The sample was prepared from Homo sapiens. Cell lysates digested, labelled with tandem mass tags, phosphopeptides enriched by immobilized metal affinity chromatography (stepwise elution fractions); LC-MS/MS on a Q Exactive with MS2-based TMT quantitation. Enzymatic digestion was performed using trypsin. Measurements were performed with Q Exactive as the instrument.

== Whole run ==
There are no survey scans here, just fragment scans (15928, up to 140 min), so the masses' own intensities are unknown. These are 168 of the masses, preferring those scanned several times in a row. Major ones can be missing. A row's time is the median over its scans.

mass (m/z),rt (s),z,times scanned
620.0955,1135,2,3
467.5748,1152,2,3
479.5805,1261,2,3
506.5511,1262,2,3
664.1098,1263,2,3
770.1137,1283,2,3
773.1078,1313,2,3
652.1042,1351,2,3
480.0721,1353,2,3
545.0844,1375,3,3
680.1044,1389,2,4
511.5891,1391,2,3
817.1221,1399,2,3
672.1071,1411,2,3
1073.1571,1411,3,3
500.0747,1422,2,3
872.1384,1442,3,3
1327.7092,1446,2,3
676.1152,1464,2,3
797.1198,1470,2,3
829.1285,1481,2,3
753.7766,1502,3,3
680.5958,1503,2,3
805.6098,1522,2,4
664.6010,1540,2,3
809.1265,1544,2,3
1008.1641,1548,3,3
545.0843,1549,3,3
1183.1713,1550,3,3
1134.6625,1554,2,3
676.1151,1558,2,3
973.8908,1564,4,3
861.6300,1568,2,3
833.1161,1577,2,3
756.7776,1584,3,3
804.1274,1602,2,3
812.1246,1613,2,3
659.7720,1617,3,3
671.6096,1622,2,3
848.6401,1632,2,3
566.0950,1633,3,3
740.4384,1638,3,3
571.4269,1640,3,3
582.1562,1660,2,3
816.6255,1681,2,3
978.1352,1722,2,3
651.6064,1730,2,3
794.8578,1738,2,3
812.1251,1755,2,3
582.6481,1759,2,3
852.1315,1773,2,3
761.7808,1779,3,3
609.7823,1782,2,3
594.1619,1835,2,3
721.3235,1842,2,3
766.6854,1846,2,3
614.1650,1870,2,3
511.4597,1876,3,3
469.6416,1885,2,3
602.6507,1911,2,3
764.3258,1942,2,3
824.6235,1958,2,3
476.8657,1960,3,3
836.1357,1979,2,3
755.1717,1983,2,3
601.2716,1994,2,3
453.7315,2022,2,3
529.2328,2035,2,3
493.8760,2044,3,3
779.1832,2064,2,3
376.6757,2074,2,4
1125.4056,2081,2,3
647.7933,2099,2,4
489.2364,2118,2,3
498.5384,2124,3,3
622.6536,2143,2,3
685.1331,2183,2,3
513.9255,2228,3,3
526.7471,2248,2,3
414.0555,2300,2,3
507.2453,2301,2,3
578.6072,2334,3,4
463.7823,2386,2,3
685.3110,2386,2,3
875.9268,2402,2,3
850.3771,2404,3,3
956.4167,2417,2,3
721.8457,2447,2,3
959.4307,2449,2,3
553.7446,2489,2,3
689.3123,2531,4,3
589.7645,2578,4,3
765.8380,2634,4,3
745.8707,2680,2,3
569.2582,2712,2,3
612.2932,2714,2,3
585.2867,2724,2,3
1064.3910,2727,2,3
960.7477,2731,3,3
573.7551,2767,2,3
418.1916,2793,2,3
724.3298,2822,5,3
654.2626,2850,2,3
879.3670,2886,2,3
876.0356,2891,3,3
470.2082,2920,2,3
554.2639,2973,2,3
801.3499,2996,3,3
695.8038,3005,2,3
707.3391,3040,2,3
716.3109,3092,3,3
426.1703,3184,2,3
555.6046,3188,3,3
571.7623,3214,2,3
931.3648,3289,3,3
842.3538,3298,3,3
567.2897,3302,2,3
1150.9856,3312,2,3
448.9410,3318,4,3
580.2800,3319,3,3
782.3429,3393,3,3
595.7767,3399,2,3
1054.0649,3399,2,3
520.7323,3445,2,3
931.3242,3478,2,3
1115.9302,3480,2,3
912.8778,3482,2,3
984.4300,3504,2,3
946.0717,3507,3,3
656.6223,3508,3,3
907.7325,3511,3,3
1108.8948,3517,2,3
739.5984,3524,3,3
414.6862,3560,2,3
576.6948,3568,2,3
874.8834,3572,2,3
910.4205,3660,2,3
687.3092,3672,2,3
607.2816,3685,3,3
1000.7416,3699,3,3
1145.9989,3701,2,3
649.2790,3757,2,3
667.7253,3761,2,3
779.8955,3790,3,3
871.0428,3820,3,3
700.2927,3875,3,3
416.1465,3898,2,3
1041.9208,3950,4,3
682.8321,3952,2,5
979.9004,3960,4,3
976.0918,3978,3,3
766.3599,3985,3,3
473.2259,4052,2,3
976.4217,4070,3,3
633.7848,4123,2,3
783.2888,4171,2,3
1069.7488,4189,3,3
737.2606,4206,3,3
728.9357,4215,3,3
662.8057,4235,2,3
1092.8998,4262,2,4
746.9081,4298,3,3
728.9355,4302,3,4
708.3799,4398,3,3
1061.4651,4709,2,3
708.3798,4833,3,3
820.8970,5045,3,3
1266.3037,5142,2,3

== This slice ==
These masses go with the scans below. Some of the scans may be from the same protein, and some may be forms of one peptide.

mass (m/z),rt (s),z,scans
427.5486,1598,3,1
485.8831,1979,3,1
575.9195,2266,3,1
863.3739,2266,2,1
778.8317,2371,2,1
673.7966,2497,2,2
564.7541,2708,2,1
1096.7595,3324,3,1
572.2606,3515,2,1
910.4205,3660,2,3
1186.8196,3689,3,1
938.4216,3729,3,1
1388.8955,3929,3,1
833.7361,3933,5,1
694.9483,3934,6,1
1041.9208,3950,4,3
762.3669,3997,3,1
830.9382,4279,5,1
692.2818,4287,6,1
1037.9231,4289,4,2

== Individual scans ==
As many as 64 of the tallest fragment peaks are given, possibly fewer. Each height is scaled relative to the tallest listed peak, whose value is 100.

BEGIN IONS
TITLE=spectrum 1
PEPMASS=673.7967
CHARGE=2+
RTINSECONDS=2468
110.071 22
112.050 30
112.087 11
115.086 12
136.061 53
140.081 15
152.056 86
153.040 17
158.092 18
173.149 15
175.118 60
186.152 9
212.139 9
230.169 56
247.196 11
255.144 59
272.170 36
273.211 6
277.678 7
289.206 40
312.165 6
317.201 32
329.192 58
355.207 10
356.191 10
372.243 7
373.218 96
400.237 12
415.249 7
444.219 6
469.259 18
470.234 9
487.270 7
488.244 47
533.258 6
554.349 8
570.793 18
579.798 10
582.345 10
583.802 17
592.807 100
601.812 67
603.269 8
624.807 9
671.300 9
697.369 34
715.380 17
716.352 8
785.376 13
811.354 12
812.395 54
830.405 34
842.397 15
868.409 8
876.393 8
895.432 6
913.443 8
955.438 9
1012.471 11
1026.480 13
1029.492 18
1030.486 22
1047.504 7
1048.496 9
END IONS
Fragment annotation:
175.118  y_1
272.170  y_2
373.218  y_3
488.244  y_4
603.269  y_5
716.352  y_6
317.201  b_1
158.092  y_1-NH3
255.144  y_2-NH3
355.207  y_3-H2O
356.191  y_3-NH3
470.234  y_4-H2O
785.376  y_7-H3PO4
400.237  b_2-CH4SO
533.258  b_3-H3PO4
876.393  b_6-H3PO4
289.206  a_1
624.807  prec-H3PO4++
112.087  imm. R-NH3
230.169  cleaved tag
Proposed peptides:
- [+229.1629]-SM[+15.9949]S[+79.9663]IDDTPR (0.99)

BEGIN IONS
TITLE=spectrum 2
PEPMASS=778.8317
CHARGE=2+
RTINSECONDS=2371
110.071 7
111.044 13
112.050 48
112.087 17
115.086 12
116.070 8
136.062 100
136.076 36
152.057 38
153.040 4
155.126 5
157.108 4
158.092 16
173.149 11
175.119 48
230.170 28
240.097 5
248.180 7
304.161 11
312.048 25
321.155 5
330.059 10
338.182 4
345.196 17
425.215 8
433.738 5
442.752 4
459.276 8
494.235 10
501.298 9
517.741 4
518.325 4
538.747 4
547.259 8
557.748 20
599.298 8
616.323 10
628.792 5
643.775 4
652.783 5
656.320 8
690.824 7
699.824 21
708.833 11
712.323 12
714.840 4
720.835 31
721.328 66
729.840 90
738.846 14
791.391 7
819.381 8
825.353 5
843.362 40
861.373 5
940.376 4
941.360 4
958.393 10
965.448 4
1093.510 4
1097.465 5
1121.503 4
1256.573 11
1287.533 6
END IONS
Fragment annotation:
175.119  y_1
338.182  y_2
425.215  y_3
345.196  b_1
501.298  b_2
616.323  b_3
965.448  b_6
157.108  y_1-H2O
158.092  y_1-NH3
321.155  y_2-NH3
494.235  y_4-H3PO4
843.362  y_7-H3PO4
958.393  y_8-H3PO4
557.748  y_9-H3PO4++
599.298  b_3-NH3
656.320  b_4-NH3
819.381  b_5-NH3
517.741  b_7-H3PO4++
1121.503  b_8-H3PO4
729.840  prec-H3PO4++
112.087  imm. R-NH3
136.076  imm. Y
230.170  cleaved tag
Proposed peptides:
- [+229.1629]-DRDGYES[+79.9663]SYR (0.95)

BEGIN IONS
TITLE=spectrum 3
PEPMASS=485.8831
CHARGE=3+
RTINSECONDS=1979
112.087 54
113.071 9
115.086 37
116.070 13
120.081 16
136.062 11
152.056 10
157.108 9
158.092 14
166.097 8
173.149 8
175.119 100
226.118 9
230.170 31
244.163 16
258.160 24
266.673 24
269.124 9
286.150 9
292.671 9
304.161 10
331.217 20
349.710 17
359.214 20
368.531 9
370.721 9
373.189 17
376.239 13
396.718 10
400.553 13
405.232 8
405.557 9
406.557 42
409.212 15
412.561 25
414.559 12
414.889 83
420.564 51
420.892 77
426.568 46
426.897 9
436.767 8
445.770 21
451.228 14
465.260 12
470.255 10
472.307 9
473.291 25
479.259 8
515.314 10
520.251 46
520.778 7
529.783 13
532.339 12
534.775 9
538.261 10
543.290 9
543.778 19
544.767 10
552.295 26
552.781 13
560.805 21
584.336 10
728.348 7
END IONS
Fragment annotation:
175.119  y_1
304.161  y_2
451.228  y_3
226.118  y_3++
359.214  b_1
515.314  b_2
258.160  b_2++
157.108  y_1-H2O
158.092  y_1-NH3
286.150  y_2-H2O
520.251  y_4-H3PO4
584.336  b_3-H3PO4
292.671  b_3-H3PO4++
370.721  b_4-H3PO4++
331.217  a_1
112.087  imm. R-NH3
120.081  imm. F
230.170  cleaved tag
Proposed peptides:
- [+229.1629]-ERS[+79.9663]RS[+79.9663]FER (0.90)

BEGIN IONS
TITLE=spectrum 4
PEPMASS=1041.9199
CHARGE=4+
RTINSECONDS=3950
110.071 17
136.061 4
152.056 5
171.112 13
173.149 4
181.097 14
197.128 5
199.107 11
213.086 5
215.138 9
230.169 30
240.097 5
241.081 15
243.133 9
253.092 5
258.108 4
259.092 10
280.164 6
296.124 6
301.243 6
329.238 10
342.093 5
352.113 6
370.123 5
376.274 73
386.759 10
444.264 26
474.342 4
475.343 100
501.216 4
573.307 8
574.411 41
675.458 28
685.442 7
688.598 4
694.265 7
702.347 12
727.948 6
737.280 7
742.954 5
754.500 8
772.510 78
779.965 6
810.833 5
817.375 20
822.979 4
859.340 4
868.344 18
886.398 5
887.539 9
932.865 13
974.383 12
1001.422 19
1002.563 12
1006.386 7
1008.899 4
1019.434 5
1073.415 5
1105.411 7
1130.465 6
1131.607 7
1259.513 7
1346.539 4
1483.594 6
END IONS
Fragment annotation:
376.274  y_1
475.343  y_2
574.411  y_3
675.458  y_4
772.510  y_5
386.759  y_5++
887.539  y_6
1002.563  y_7
1131.607  y_8
329.238  b_1
444.264  b_2
573.307  b_3
702.347  b_4
817.375  b_5
754.500  y_5-H2O
886.398  b_6-H3PO4
1001.422  b_7-H3PO4
1130.465  b_8-H3PO4
1259.513  b_9-H3PO4
1346.539  b_10-H3PO4
1483.594  b_11-H3PO4
810.833  b_12-H3PO4++
868.344  b_13-H3PO4++
932.865  b_14-H3PO4++
1006.386  b_15-H3PO4++
301.243  a_1
171.112  int PT-CO
181.097  int PT-H2O
199.107  int PT
213.086  int DP
215.138  int EL-CO
240.097  int EQ-H2O
241.081  int EE-H2O
243.133  int EL
253.092  int HD
258.108  int EQ
259.092  int EE
501.216  int EEEL
110.071  imm. H
230.169  cleaved tag
Proposed peptides:
- [+229.1629]-VDEEDS[+79.9663]DEESHHDEM[+15.9949]S[+79.9663]EQEEELEDDPTVVK[+229.1629] (0.95)

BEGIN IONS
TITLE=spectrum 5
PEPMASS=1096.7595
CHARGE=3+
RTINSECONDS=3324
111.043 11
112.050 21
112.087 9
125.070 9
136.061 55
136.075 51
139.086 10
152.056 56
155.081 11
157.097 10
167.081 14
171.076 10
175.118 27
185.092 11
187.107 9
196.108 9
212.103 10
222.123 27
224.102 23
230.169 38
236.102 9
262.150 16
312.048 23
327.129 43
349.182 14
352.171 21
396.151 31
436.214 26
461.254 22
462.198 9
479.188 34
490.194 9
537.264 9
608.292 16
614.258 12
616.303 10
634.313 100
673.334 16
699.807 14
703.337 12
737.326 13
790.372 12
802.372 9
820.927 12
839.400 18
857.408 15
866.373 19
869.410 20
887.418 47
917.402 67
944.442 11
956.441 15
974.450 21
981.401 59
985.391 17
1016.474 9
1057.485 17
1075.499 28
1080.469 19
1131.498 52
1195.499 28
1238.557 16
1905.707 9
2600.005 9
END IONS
Fragment annotation:
175.118  y_1
262.150  y_2
349.182  y_3
436.214  y_4
537.264  y_5
634.313  y_6
985.391  y_9
461.254  b_3
608.292  b_4
737.326  b_5
866.373  b_6
981.401  b_7
1080.469  b_8
1195.499  b_9
616.303  y_6-H2O
703.337  y_7-H3PO4
352.171  y_7-H3PO4++
790.372  y_8-H3PO4
887.418  y_9-H3PO4
974.450  y_10-H3PO4
1075.499  y_11-H3PO4
1238.557  y_12-H3PO4
673.334  b_5-CH4SO
802.372  b_6-CH4SO
917.402  b_7-CH4SO
1016.474  b_8-CH4SO
1131.498  b_9-CH4SO
155.081  int PG
157.097  int SP-CO
167.081  int SP-H2O
185.092  int SP
212.103  int PGG
327.129  int PGGD
490.194  int PGGDY
112.087  imm. R-NH3
136.075  imm. Y
230.169  cleaved tag
Proposed peptides:
- [+229.1629]-SGSM[+15.9949]EEDVDTS[+79.9663]PGGDYYTSPSS[+79.9663]PTSSSR (0.75)
- [+229.1629]-SGSM[+15.9949]EEDVDT[+79.9663]SPGGDYYTSPSS[+79.9663]PTSSSR (0.20)
- [+229.1629]-SGSM[+15.9949]EEDVDTSPGGDY[+79.9663]YTSPSS[+79.9663]PTSSSR (0.05)

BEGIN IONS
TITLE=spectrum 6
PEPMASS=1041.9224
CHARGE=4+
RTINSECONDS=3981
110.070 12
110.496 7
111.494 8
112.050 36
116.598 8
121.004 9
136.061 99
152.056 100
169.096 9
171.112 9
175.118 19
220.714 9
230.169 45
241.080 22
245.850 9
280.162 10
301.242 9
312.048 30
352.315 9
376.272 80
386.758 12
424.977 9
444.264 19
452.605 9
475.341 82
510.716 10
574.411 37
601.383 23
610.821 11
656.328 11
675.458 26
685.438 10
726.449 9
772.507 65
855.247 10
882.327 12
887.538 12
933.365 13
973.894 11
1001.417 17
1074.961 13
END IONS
Fragment annotation:
376.272  y_1
475.341  y_2
574.411  y_3
675.458  y_4
772.507  y_5
386.758  y_5++
887.538  y_6
444.264  b_2
1001.417  b_7-H3PO4
301.242  a_1
110.070  imm. H
230.169  cleaved tag
Proposed peptides:
- [+229.1629]-VDEEDS[+79.9663]DEESHHDEM[+15.9949]S[+79.9663]EQEEELEDDPTVVK[+229.1629] (0.45)
- [+229.1629]-VDEEDS[+79.9663]DEES[+79.9663]HHDEM[+15.9949]SEQEEELEDDPTVVK[+229.1629] (0.40)

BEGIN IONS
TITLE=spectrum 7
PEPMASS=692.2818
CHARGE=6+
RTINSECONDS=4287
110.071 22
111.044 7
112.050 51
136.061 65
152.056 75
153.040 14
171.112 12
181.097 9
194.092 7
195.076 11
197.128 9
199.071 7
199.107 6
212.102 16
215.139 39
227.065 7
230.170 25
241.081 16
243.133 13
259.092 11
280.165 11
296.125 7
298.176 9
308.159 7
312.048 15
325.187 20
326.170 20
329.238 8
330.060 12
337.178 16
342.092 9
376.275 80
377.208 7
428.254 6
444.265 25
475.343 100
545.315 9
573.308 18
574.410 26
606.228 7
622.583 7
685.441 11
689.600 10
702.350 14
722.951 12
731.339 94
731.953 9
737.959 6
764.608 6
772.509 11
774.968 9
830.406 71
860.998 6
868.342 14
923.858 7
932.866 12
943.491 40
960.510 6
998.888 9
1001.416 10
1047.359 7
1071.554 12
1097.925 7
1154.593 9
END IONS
Compared with scan 4, this peptide measures about 16.00 Da lighter. The peaks in common include that scan's b_1, b_2, b_3, b_4, y_1, y_2, y_3 and y_5.
Fragment annotation:
376.275  y_1
475.343  y_2
574.410  y_3
772.509  y_5
329.238  b_1
444.265  b_2
573.308  b_3
702.350  b_4
1001.416  b_7-H3PO4
868.342  b_13-H3PO4++
932.866  b_14-H3PO4++
545.315  a_3
280.165  int PTV-H2O
298.176  int PTV
110.071  imm. H
230.170  cleaved tag
Proposed peptides:
- [+229.1629]-VDEEDS[+79.9663]DEESHHDEMS[+79.9663]EQEEELEDDPTVVK[+229.1629] (0.80)
- [+229.1629]-VDEEDSDEES[+79.9663]HHDEMS[+79.9663]EQEEELEDDPTVVK[+229.1629] (0.10)

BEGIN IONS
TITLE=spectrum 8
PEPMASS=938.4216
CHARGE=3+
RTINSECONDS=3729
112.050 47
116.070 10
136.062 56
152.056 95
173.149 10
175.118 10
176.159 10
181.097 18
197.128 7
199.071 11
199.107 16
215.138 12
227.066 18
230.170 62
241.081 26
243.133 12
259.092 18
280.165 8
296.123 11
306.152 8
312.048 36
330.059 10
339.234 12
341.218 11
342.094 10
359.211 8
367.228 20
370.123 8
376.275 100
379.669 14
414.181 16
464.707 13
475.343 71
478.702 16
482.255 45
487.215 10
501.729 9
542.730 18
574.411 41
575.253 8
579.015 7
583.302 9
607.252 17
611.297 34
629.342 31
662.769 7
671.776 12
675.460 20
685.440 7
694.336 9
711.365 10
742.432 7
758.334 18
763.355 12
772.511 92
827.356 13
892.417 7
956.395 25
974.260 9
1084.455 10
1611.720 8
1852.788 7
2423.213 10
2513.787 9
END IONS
Compared with scan 4, the neutral mass is about 1351.41 Da lighter. Shared peaks include scan 4's y_1, y_2, y_3, y_4 and y_5.
Fragment annotation:
376.275  y_1
475.343  y_2
574.411  y_3
675.460  y_4
772.511  y_5
367.228  b_1
482.255  b_2
611.297  b_3
306.152  b_3++
758.334  b_4
379.669  b_4++
694.336  b_4-CH4SO
827.356  b_5-H3PO4
414.181  b_5-H3PO4++
956.395  b_6-H3PO4
478.702  b_6-H3PO4++
1084.455  b_7-H3PO4
542.730  b_7-H3PO4++
607.252  b_8-H3PO4++
671.776  b_9-H3PO4++
339.234  a_1
583.302  a_3
181.097  int PT-H2O
199.107  int PT
215.138  int EL-CO
241.081  int EE-H2O
243.133  int EL
259.092  int EE
230.170  cleaved tag
Proposed peptides:
- [+229.1629]-HDEM[+15.9949]S[+79.9663]EQEEELEDDPTVVK[+229.1629] (0.99)

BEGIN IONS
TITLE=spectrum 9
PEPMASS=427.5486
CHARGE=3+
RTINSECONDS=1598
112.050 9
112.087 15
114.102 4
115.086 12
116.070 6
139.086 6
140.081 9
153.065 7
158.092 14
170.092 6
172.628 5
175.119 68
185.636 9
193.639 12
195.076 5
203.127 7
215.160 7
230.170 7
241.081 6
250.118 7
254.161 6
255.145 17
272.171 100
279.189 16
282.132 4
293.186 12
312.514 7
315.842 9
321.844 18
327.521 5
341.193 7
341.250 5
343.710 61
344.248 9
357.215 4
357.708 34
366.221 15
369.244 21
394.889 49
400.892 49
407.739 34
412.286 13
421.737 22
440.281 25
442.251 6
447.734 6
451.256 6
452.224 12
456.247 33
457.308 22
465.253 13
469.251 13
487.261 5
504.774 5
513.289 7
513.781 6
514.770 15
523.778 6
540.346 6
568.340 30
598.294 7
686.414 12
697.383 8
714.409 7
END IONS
Fragment annotation:
175.119  y_1
272.171  y_2
193.639  b_1++
457.308  b_2
293.186  b_3++
714.409  b_4
357.708  b_4++
421.737  b_5++
158.092  y_1-NH3
254.161  y_2-H2O
255.145  y_2-NH3
341.193  y_3-H3PO4
469.251  y_4-H3PO4
598.294  y_5-H3PO4
440.281  b_2-NH3
568.340  b_3-NH3
697.383  b_4-NH3
456.247  b_6-H3PO4++
504.774  b_7-H3PO4++
686.414  a_4
394.889  prec-H3PO4+++
112.087  imm. R-NH3
230.170  cleaved tag
Proposed peptides:
- [+229.1629]-RAQEQS[+79.9663]PR (0.99)

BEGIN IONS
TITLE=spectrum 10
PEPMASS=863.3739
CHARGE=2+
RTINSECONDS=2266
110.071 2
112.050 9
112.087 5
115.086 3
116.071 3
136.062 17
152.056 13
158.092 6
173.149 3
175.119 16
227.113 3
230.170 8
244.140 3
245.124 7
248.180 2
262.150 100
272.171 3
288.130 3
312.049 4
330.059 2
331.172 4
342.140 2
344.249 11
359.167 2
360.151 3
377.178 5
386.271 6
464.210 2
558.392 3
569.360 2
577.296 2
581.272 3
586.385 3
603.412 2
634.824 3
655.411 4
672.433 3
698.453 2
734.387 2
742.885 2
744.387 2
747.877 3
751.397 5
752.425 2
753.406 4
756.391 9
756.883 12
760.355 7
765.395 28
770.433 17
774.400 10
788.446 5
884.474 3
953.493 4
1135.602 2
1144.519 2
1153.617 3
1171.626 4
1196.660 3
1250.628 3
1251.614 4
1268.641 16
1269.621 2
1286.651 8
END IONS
Fragment annotation:
175.119  y_1
262.150  y_2
377.178  y_3
386.271  b_1
586.385  b_3
788.446  b_5
158.092  y_1-NH3
244.140  y_2-H2O
245.124  y_2-NH3
359.167  y_3-H2O
360.151  y_3-NH3
569.360  b_3-NH3
655.411  b_4-H2O
770.433  b_5-H2O
884.474  b_6-H2O
558.392  a_3
112.087  imm. R-NH3
230.170  cleaved tag
Proposed peptides:
- [+229.1629]-RTVSDNS[+79.9663]LS[+79.9663]N[+0.9840]SR (0.70)

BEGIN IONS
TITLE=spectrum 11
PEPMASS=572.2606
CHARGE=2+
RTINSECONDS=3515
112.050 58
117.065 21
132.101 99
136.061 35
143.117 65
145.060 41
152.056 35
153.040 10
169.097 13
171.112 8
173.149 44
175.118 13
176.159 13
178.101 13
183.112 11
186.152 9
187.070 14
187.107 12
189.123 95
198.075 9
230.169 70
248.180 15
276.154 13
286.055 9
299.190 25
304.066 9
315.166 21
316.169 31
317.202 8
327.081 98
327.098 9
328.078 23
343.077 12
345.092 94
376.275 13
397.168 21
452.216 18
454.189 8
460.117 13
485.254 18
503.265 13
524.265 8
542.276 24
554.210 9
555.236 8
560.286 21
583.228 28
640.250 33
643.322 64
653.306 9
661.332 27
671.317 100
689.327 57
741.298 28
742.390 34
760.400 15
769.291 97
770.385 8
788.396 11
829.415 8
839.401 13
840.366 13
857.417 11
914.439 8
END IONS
Fragment annotation:
132.101  y_1
189.123  y_2
276.154  y_3
397.168  b_1
454.189  b_2
583.228  b_3
640.250  b_4
769.291  b_5
171.112  y_2-H2O
485.254  b_3-H3PO4
542.276  b_4-H3PO4
671.317  b_5-H3PO4
770.385  b_6-H3PO4
857.417  b_7-H3PO4
914.439  b_8-H3PO4
555.236  a_3
741.298  a_5
230.169  cleaved tag
Proposed peptides:
- [+229.1629]-S[+79.9663]GEGEVSGL (0.95)

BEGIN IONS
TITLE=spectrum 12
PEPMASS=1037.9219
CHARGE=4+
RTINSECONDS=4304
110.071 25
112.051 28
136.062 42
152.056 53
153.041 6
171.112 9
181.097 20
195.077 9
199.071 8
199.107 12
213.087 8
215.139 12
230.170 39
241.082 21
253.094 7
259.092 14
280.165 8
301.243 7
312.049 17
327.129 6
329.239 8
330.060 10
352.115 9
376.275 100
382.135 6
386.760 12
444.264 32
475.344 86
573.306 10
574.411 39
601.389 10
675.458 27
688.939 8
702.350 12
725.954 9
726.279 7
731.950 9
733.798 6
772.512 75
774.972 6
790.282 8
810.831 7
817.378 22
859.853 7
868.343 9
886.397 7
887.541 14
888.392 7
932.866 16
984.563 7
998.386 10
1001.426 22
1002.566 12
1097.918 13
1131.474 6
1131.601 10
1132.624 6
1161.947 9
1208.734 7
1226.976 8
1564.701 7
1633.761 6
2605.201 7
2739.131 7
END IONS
Compared with scan 4, the neutral mass is about 15.99 Da lighter. Recurring here: scan 4's y_2, y_3, y_4, y_5, y_5++, y_6, y_7 and y_8.
Fragment annotation:
376.275  y_1
475.344  y_2
574.411  y_3
675.458  y_4
772.512  y_5
386.760  y_5++
887.541  y_6
1002.566  y_7
1131.601  y_8
329.239  b_1
444.264  b_2
573.306  b_3
702.350  b_4
817.378  b_5
984.563  y_7-H2O
886.397  b_6-H3PO4
1001.426  b_7-H3PO4
810.831  b_12-H3PO4++
868.343  b_13-H3PO4++
932.866  b_14-H3PO4++
998.386  b_15-H3PO4++
301.243  a_1
171.112  int PT-CO
181.097  int PT-H2O
199.107  int PT
213.087  int DP
241.082  int EE-H2O
253.094  int HD
259.092  int EE
382.135  int HDE
110.071  imm. H
230.170  cleaved tag
Proposed peptides:
- [+229.1629]-VDEEDS[+79.9663]DEESHHDEMS[+79.9663]EQEEELEDDPTVVK[+229.1629] (0.85)
- [+229.1629]-VDEEDSDEES[+79.9663]HHDEMS[+79.9663]EQEEELEDDPTVVK[+229.1629] (0.10)

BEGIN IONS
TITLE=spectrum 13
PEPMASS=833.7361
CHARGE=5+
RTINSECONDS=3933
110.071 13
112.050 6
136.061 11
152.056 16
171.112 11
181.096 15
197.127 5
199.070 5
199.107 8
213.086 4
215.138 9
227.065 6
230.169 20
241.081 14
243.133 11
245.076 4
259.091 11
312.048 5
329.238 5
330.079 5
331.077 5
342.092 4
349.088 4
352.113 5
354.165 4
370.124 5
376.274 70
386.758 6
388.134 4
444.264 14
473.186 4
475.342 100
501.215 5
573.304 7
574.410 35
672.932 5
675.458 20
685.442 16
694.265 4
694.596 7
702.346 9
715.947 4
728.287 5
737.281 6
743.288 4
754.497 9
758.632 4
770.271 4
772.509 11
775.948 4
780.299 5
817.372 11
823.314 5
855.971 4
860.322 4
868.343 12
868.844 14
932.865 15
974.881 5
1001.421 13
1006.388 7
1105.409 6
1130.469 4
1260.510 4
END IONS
The same neutral mass as scan 4, at another charge and at about the same time. The peaks in common include scan 4's b_4, b_5, y_1, y_2, y_3, y_4, y_5 and y_5++.
Fragment annotation:
376.274  y_1
475.342  y_2
574.410  y_3
675.458  y_4
772.509  y_5
386.758  y_5++
329.238  b_1
444.264  b_2
573.304  b_3
702.346  b_4
817.372  b_5
754.497  y_5-H2O
1001.421  b_7-H3PO4
1130.469  b_8-H3PO4
868.343  b_13-H3PO4++
932.865  b_14-H3PO4++
1006.388  b_15-H3PO4++
171.112  int PT-CO
181.096  int PT-H2O
199.107  int PT
213.086  int DP
215.138  int EL-CO
227.065  int DE-H2O
241.081  int EE-H2O
243.133  int EL
245.076  int DE
259.091  int EE
370.124  int EEE-H2O
388.134  int EEE
473.186  int LEDD
501.215  int EEEL
110.071  imm. H
230.169  cleaved tag
868.844  b_13-H3PO4++ iso1
Proposed peptides:
- [+229.1629]-VDEEDS[+79.9663]DEESHHDEM[+15.9949]S[+79.9663]EQEEELEDDPTVVK[+229.1629] (0.95)

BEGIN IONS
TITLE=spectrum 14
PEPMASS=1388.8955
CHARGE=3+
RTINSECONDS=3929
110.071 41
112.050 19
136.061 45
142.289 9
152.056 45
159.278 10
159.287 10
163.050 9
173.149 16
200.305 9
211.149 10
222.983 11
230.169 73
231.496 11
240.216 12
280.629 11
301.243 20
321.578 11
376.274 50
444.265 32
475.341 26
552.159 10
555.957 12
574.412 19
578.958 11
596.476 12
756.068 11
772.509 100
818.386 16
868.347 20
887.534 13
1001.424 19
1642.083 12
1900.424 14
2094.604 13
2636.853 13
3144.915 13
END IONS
The same neutral mass as scan 4, in a different charge state and at about the same time. The peaks in common include that scan's b_2, y_1, y_2, y_3, y_5 and y_6.
Fragment annotation:
376.274  y_1
475.341  y_2
574.412  y_3
772.509  y_5
887.534  y_6
444.265  b_2
1001.424  b_7-H3PO4
868.347  b_13-H3PO4++
301.243  a_1
110.071  imm. H
230.169  cleaved tag
Proposed peptides:
- [+229.1629]-VDEEDS[+79.9663]DEESHHDEM[+15.9949]S[+79.9663]EQEEELEDDPTVVK[+229.1629] (0.80)
- [+229.1629]-VDEEDS[+79.9663]DEES[+79.9663]HHDEM[+15.9949]SEQEEELEDDPTVVK[+229.1629] (0.05)
- [+229.1629]-VDEEDSDEES[+79.9663]HHDEM[+15.9949]S[+79.9663]EQEEELEDDPTVVK[+229.1629] (0.05)

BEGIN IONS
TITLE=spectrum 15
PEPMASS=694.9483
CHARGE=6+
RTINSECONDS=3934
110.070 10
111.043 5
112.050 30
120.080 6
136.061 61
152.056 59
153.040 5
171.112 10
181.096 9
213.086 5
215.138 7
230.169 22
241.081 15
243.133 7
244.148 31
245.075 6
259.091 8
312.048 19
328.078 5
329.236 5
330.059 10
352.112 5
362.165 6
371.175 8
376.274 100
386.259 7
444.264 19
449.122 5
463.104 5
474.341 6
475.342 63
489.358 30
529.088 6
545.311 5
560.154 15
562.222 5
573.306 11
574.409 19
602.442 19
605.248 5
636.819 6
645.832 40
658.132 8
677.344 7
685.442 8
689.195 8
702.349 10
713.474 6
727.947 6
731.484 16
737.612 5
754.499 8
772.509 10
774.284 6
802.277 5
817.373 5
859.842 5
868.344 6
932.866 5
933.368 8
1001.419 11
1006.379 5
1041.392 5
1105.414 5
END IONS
The same neutral mass as scan 13, at another charge and at about the same time. Recurring here: scan 13's b_2, b_3, b_4, b_5, y_1, y_2, y_3 and y_5.
Fragment annotation:
376.274  y_1
475.342  y_2
574.409  y_3
772.509  y_5
329.236  b_1
444.264  b_2
573.306  b_3
702.349  b_4
817.373  b_5
754.499  y_5-H2O
1001.419  b_7-H3PO4
868.344  b_13-H3PO4++
932.866  b_14-H3PO4++
1006.379  b_15-H3PO4++
545.311  a_3
110.070  imm. H
230.169  cleaved tag
933.368  b_14-H3PO4++ iso1
Proposed peptides:
- [+229.1629]-VDEEDS[+79.9663]DEESHHDEM[+15.9949]S[+79.9663]EQEEELEDDPTVVK[+229.1629] (0.70)
- [+229.1629]-VDEEDSDEES[+79.9663]HHDEM[+15.9949]S[+79.9663]EQEEELEDDPTVVK[+229.1629] (0.15)

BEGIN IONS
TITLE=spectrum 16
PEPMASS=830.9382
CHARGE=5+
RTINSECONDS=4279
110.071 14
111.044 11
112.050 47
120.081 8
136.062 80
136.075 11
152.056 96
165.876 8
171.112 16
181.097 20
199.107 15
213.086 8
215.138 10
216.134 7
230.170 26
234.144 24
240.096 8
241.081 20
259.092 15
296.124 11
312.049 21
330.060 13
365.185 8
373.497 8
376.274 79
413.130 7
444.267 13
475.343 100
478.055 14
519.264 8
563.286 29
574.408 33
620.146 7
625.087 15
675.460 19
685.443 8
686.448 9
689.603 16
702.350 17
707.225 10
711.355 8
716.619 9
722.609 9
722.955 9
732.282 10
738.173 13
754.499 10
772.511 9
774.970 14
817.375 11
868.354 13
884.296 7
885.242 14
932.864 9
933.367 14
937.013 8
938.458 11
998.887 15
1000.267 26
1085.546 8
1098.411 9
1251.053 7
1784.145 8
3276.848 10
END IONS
Fragment annotation:
376.274  y_1
475.343  y_2
574.408  y_3
675.460  y_4
772.511  y_5
444.267  b_2
702.350  b_4
817.375  b_5
754.499  y_5-H2O
868.354  b_13-H3PO4++
932.864  b_14-H3PO4++
110.071  imm. H
230.170  cleaved tag
933.367  b_14-H3PO4++ iso1
Proposed peptides:
- [+229.1629]-VDEEDS[+79.9663]DEESHHDEMS[+79.9663]EQEEELEDDPTVVK[+229.1629] picked at isotope +2 (0.70)
- [+229.1629]-VDEEDSDEES[+79.9663]HHDEMS[+79.9663]EQEEELEDDPTVVK[+229.1629] picked at isotope +2 (0.15)

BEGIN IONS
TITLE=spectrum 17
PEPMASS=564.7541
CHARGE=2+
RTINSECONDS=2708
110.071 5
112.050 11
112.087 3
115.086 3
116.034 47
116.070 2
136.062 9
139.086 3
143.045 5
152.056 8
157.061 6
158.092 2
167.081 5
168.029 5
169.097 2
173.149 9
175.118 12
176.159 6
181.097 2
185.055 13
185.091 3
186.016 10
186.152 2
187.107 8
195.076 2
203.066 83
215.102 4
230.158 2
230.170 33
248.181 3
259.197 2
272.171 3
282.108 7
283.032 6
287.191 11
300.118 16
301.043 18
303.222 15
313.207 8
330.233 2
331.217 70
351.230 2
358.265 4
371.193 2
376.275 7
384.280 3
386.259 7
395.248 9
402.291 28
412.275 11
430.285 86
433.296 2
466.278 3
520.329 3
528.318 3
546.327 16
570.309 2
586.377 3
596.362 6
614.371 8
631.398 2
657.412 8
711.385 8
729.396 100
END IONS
Fragment annotation:
186.016  y_1
301.043  y_2
331.217  b_1
430.285  b_2
614.371  b_4
729.396  b_5
203.066  y_2-H3PO4
283.032  y_2-H2O
412.275  b_2-H2O
596.362  b_4-H2O
711.385  b_5-H2O
303.222  a_1
402.291  a_2
586.377  a_4
167.081  int PS-H2O
185.091  int PS
187.107  int DV-CO
215.102  int DV
282.108  int PSD-H2O
300.118  int PSD
230.170  cleaved tag
Proposed peptides:
- [+229.1629]-TVPSDVDS[+79.9663] (0.99)

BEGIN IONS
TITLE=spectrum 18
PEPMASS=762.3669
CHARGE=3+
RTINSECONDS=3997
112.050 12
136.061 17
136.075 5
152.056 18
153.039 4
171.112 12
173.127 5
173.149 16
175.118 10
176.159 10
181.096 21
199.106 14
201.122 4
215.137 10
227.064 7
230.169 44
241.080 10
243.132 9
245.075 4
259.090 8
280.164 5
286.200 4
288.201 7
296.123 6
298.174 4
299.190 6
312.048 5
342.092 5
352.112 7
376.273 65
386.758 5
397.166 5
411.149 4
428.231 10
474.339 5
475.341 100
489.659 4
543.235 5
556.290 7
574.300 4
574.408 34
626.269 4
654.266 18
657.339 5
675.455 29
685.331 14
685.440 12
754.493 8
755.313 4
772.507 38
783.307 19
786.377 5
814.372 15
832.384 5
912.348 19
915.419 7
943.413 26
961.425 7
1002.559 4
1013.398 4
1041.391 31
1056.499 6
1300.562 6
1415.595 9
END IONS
Compared with scan 12, this peptide measures about 1863.58 Da lighter. Recurring here: scan 12's y_1, y_2, y_3, y_4, y_5, y_5++ and y_7.
Fragment annotation:
376.273  y_1
475.341  y_2
574.408  y_3
675.455  y_4
772.507  y_5
386.758  y_5++
1002.559  y_7
397.166  b_1
654.266  b_3
783.307  b_4
912.348  b_5
1041.391  b_6
754.493  y_5-H2O
428.231  b_2-H3PO4
556.290  b_3-H3PO4
685.331  b_4-H3PO4
814.372  b_5-H3PO4
943.413  b_6-H3PO4
1056.499  b_7-H3PO4
1300.562  b_9-H3PO4
1415.595  b_10-H3PO4
626.269  a_3
755.313  a_4
1013.398  a_6
171.112  int PT-CO
173.127  int TV-CO
181.096  int PT-H2O
199.106  int PT
201.122  int TV
215.137  int EL-CO
227.064  int ED-H2O
241.080  int EE-H2O
243.132  int EL
245.075  int ED
259.090  int EE
280.164  int PTV-H2O
298.174  int PTV
230.169  cleaved tag
Proposed peptides:
- [+229.1629]-S[+79.9663]EQEEELEDDPTVVK[+229.1629] (0.99)

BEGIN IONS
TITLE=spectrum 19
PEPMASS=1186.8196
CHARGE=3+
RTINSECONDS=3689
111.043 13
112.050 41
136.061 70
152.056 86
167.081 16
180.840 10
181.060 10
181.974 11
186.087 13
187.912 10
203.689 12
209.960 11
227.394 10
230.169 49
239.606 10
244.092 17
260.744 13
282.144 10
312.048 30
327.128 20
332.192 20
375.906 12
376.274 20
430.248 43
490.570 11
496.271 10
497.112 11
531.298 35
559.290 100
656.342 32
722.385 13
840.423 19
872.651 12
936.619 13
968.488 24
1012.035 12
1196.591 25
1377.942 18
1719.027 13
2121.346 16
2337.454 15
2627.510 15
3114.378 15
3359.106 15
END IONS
Fragment annotation: no assignments
Proposed peptides: no confident match

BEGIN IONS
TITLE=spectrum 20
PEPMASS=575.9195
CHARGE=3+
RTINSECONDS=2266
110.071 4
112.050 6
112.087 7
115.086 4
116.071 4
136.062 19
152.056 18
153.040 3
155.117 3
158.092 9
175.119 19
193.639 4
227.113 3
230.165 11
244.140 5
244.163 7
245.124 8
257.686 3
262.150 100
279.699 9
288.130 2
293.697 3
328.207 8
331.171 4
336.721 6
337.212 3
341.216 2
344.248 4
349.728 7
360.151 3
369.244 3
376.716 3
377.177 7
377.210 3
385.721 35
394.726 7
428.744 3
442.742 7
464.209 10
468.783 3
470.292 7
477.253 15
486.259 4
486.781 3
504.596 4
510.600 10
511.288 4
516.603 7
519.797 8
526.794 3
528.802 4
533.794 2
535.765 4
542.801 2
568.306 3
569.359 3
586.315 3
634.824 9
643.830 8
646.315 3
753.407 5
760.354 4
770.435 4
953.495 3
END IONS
Fragment annotation:
175.119  y_1
262.150  y_2
377.177  y_3
193.639  b_1++
244.163  b_2++
293.697  b_3++
337.212  b_4++
394.726  b_5++
158.092  y_1-NH3
244.140  y_2-H2O
245.124  y_2-NH3
360.151  y_3-NH3
470.292  b_2-NH3
569.359  b_3-NH3
328.207  b_4-H2O++
770.435  b_5-H2O
385.721  b_5-H2O++
442.742  b_6-H2O++
486.259  b_7-H3PO4++
542.801  b_8-H3PO4++
112.087  imm. R-NH3
Proposed peptides:
- [+229.1629]-RTVSDNS[+79.9663]LS[+79.9663]N[+0.9840]SR (0.85)

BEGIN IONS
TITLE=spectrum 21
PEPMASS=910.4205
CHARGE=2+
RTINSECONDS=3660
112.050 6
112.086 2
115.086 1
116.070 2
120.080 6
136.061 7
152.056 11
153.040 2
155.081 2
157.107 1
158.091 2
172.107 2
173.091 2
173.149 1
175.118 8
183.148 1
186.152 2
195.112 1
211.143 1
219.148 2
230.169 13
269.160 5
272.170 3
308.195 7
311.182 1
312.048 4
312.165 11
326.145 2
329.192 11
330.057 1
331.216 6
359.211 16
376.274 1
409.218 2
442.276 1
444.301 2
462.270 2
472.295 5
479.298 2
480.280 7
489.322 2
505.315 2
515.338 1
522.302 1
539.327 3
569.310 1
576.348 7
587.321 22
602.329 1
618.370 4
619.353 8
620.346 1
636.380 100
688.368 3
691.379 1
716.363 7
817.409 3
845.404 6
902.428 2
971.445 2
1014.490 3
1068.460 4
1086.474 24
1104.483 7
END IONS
Fragment annotation:
175.118  y_1
329.192  y_3
442.276  y_4
539.327  y_5
636.380  y_6
359.211  b_1
472.295  b_2
587.321  b_3
716.363  b_4
845.404  b_5
902.428  b_6
157.107  y_1-H2O
158.091  y_1-NH3
311.182  y_3-H2O
312.165  y_3-NH3
522.302  y_5-NH3
619.353  y_6-NH3
569.310  b_3-H2O
971.445  b_7-H3PO4
1086.474  b_8-H3PO4
331.216  a_1
444.301  a_2
688.368  a_4
817.409  a_5
155.081  int PG
183.148  int PL-CO
195.112  int PP
211.143  int PL
308.195  int PPL
462.270  int PPLPG
112.086  imm. R-NH3
230.169  cleaved tag
Proposed peptides:
- [+229.1629]-ELDEEGS[+79.9663]DPPLPGR (0.99)

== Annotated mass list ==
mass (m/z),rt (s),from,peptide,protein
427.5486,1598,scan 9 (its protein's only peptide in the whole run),[+229.1629]-RAQEQS[+79.9663]PR,GLYR1 (rests on one peptide)
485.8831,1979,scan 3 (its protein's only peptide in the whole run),[+229.1629]-ERS[+79.9663]RS[+79.9663]FER,CCNL1 (rests on one peptide)
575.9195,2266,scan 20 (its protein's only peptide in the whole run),[+229.1629]-RTVSDNS[+79.9663]LS[+79.9663]N[+0.9840]SR,FNBP1 (rests on one peptide)
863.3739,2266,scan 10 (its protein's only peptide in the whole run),[+229.1629]-RTVSDNS[+79.9663]LS[+79.9663]N[+0.9840]SR (uncertain),"FNBP1, if the peptide is right (rests on one peptide)"
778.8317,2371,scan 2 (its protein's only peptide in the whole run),[+229.1629]-DRDGYES[+79.9663]SYR,TOPORS (rests on one peptide)
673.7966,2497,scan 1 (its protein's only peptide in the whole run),[+229.1629]-SM[+15.9949]S[+79.9663]IDDTPR,DOCK7 (rests on one peptide)
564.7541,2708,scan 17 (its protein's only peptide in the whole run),[+229.1629]-TVPSDVDS[+79.9663],REEP4 (rests on one peptide)
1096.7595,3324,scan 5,[+229.1629]-SGSM[+15.9949]EEDVDTS[+79.9663]PGGDYYTSPSS[+79.9663]PTSSSR (site uncertain),NFIC
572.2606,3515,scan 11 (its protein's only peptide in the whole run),[+229.1629]-S[+79.9663]GEGEVSGL,TRIM28 (rests on one peptide)
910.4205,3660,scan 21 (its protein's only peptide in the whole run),[+229.1629]-ELDEEGS[+79.9663]DPPLPGR,CHLSN (rests on one peptide)
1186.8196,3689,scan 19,no label,-
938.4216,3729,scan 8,[+229.1629]-HDEM[+15.9949]S[+79.9663]EQEEELEDDPTVVK[+229.1629],MTRES1
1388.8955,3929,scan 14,[+229.1629]-VDEEDS[+79.9663]DEESHHDEM[+15.9949]S[+79.9663]EQEEELEDDPTVVK[+229.1629] (site uncertain),MTRES1
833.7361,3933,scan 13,[+229.1629]-VDEEDS[+79.9663]DEESHHDEM[+15.9949]S[+79.9663]EQEEELEDDPTVVK[+229.1629],MTRES1
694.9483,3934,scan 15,[+229.1629]-VDEEDS[+79.9663]DEESHHDEM[+15.9949]S[+79.9663]EQEEELEDDPTVVK[+229.1629] (site uncertain),MTRES1
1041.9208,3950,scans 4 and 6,[+229.1629]-VDEEDS[+79.9663]DEESHHDEM[+15.9949]S[+79.9663]EQEEELEDDPTVVK[+229.1629],MTRES1
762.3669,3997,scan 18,[+229.1629]-S[+79.9663]EQEEELEDDPTVVK[+229.1629],MTRES1
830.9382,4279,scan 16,[+229.1629]-VDEEDS[+79.9663]DEESHHDEMS[+79.9663]EQEEELEDDPTVVK[+229.1629] picked at isotope +2 (site uncertain),MTRES1
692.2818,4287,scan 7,[+229.1629]-VDEEDS[+79.9663]DEESHHDEMS[+79.9663]EQEEELEDDPTVVK[+229.1629] (site uncertain),MTRES1
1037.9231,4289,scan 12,[+229.1629]-VDEEDS[+79.9663]DEESHHDEMS[+79.9663]EQEEELEDDPTVVK[+229.1629] (site uncertain),MTRES1

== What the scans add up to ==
- Scans 4, 6, 7, 8, 12, 13, 14, 15, 16 and 18: 3 peptides of Mitochondrial transcription rescue factor 1 (MTRES1, Q9P0P8). These scans cover residues 101-130 of its 240 residues.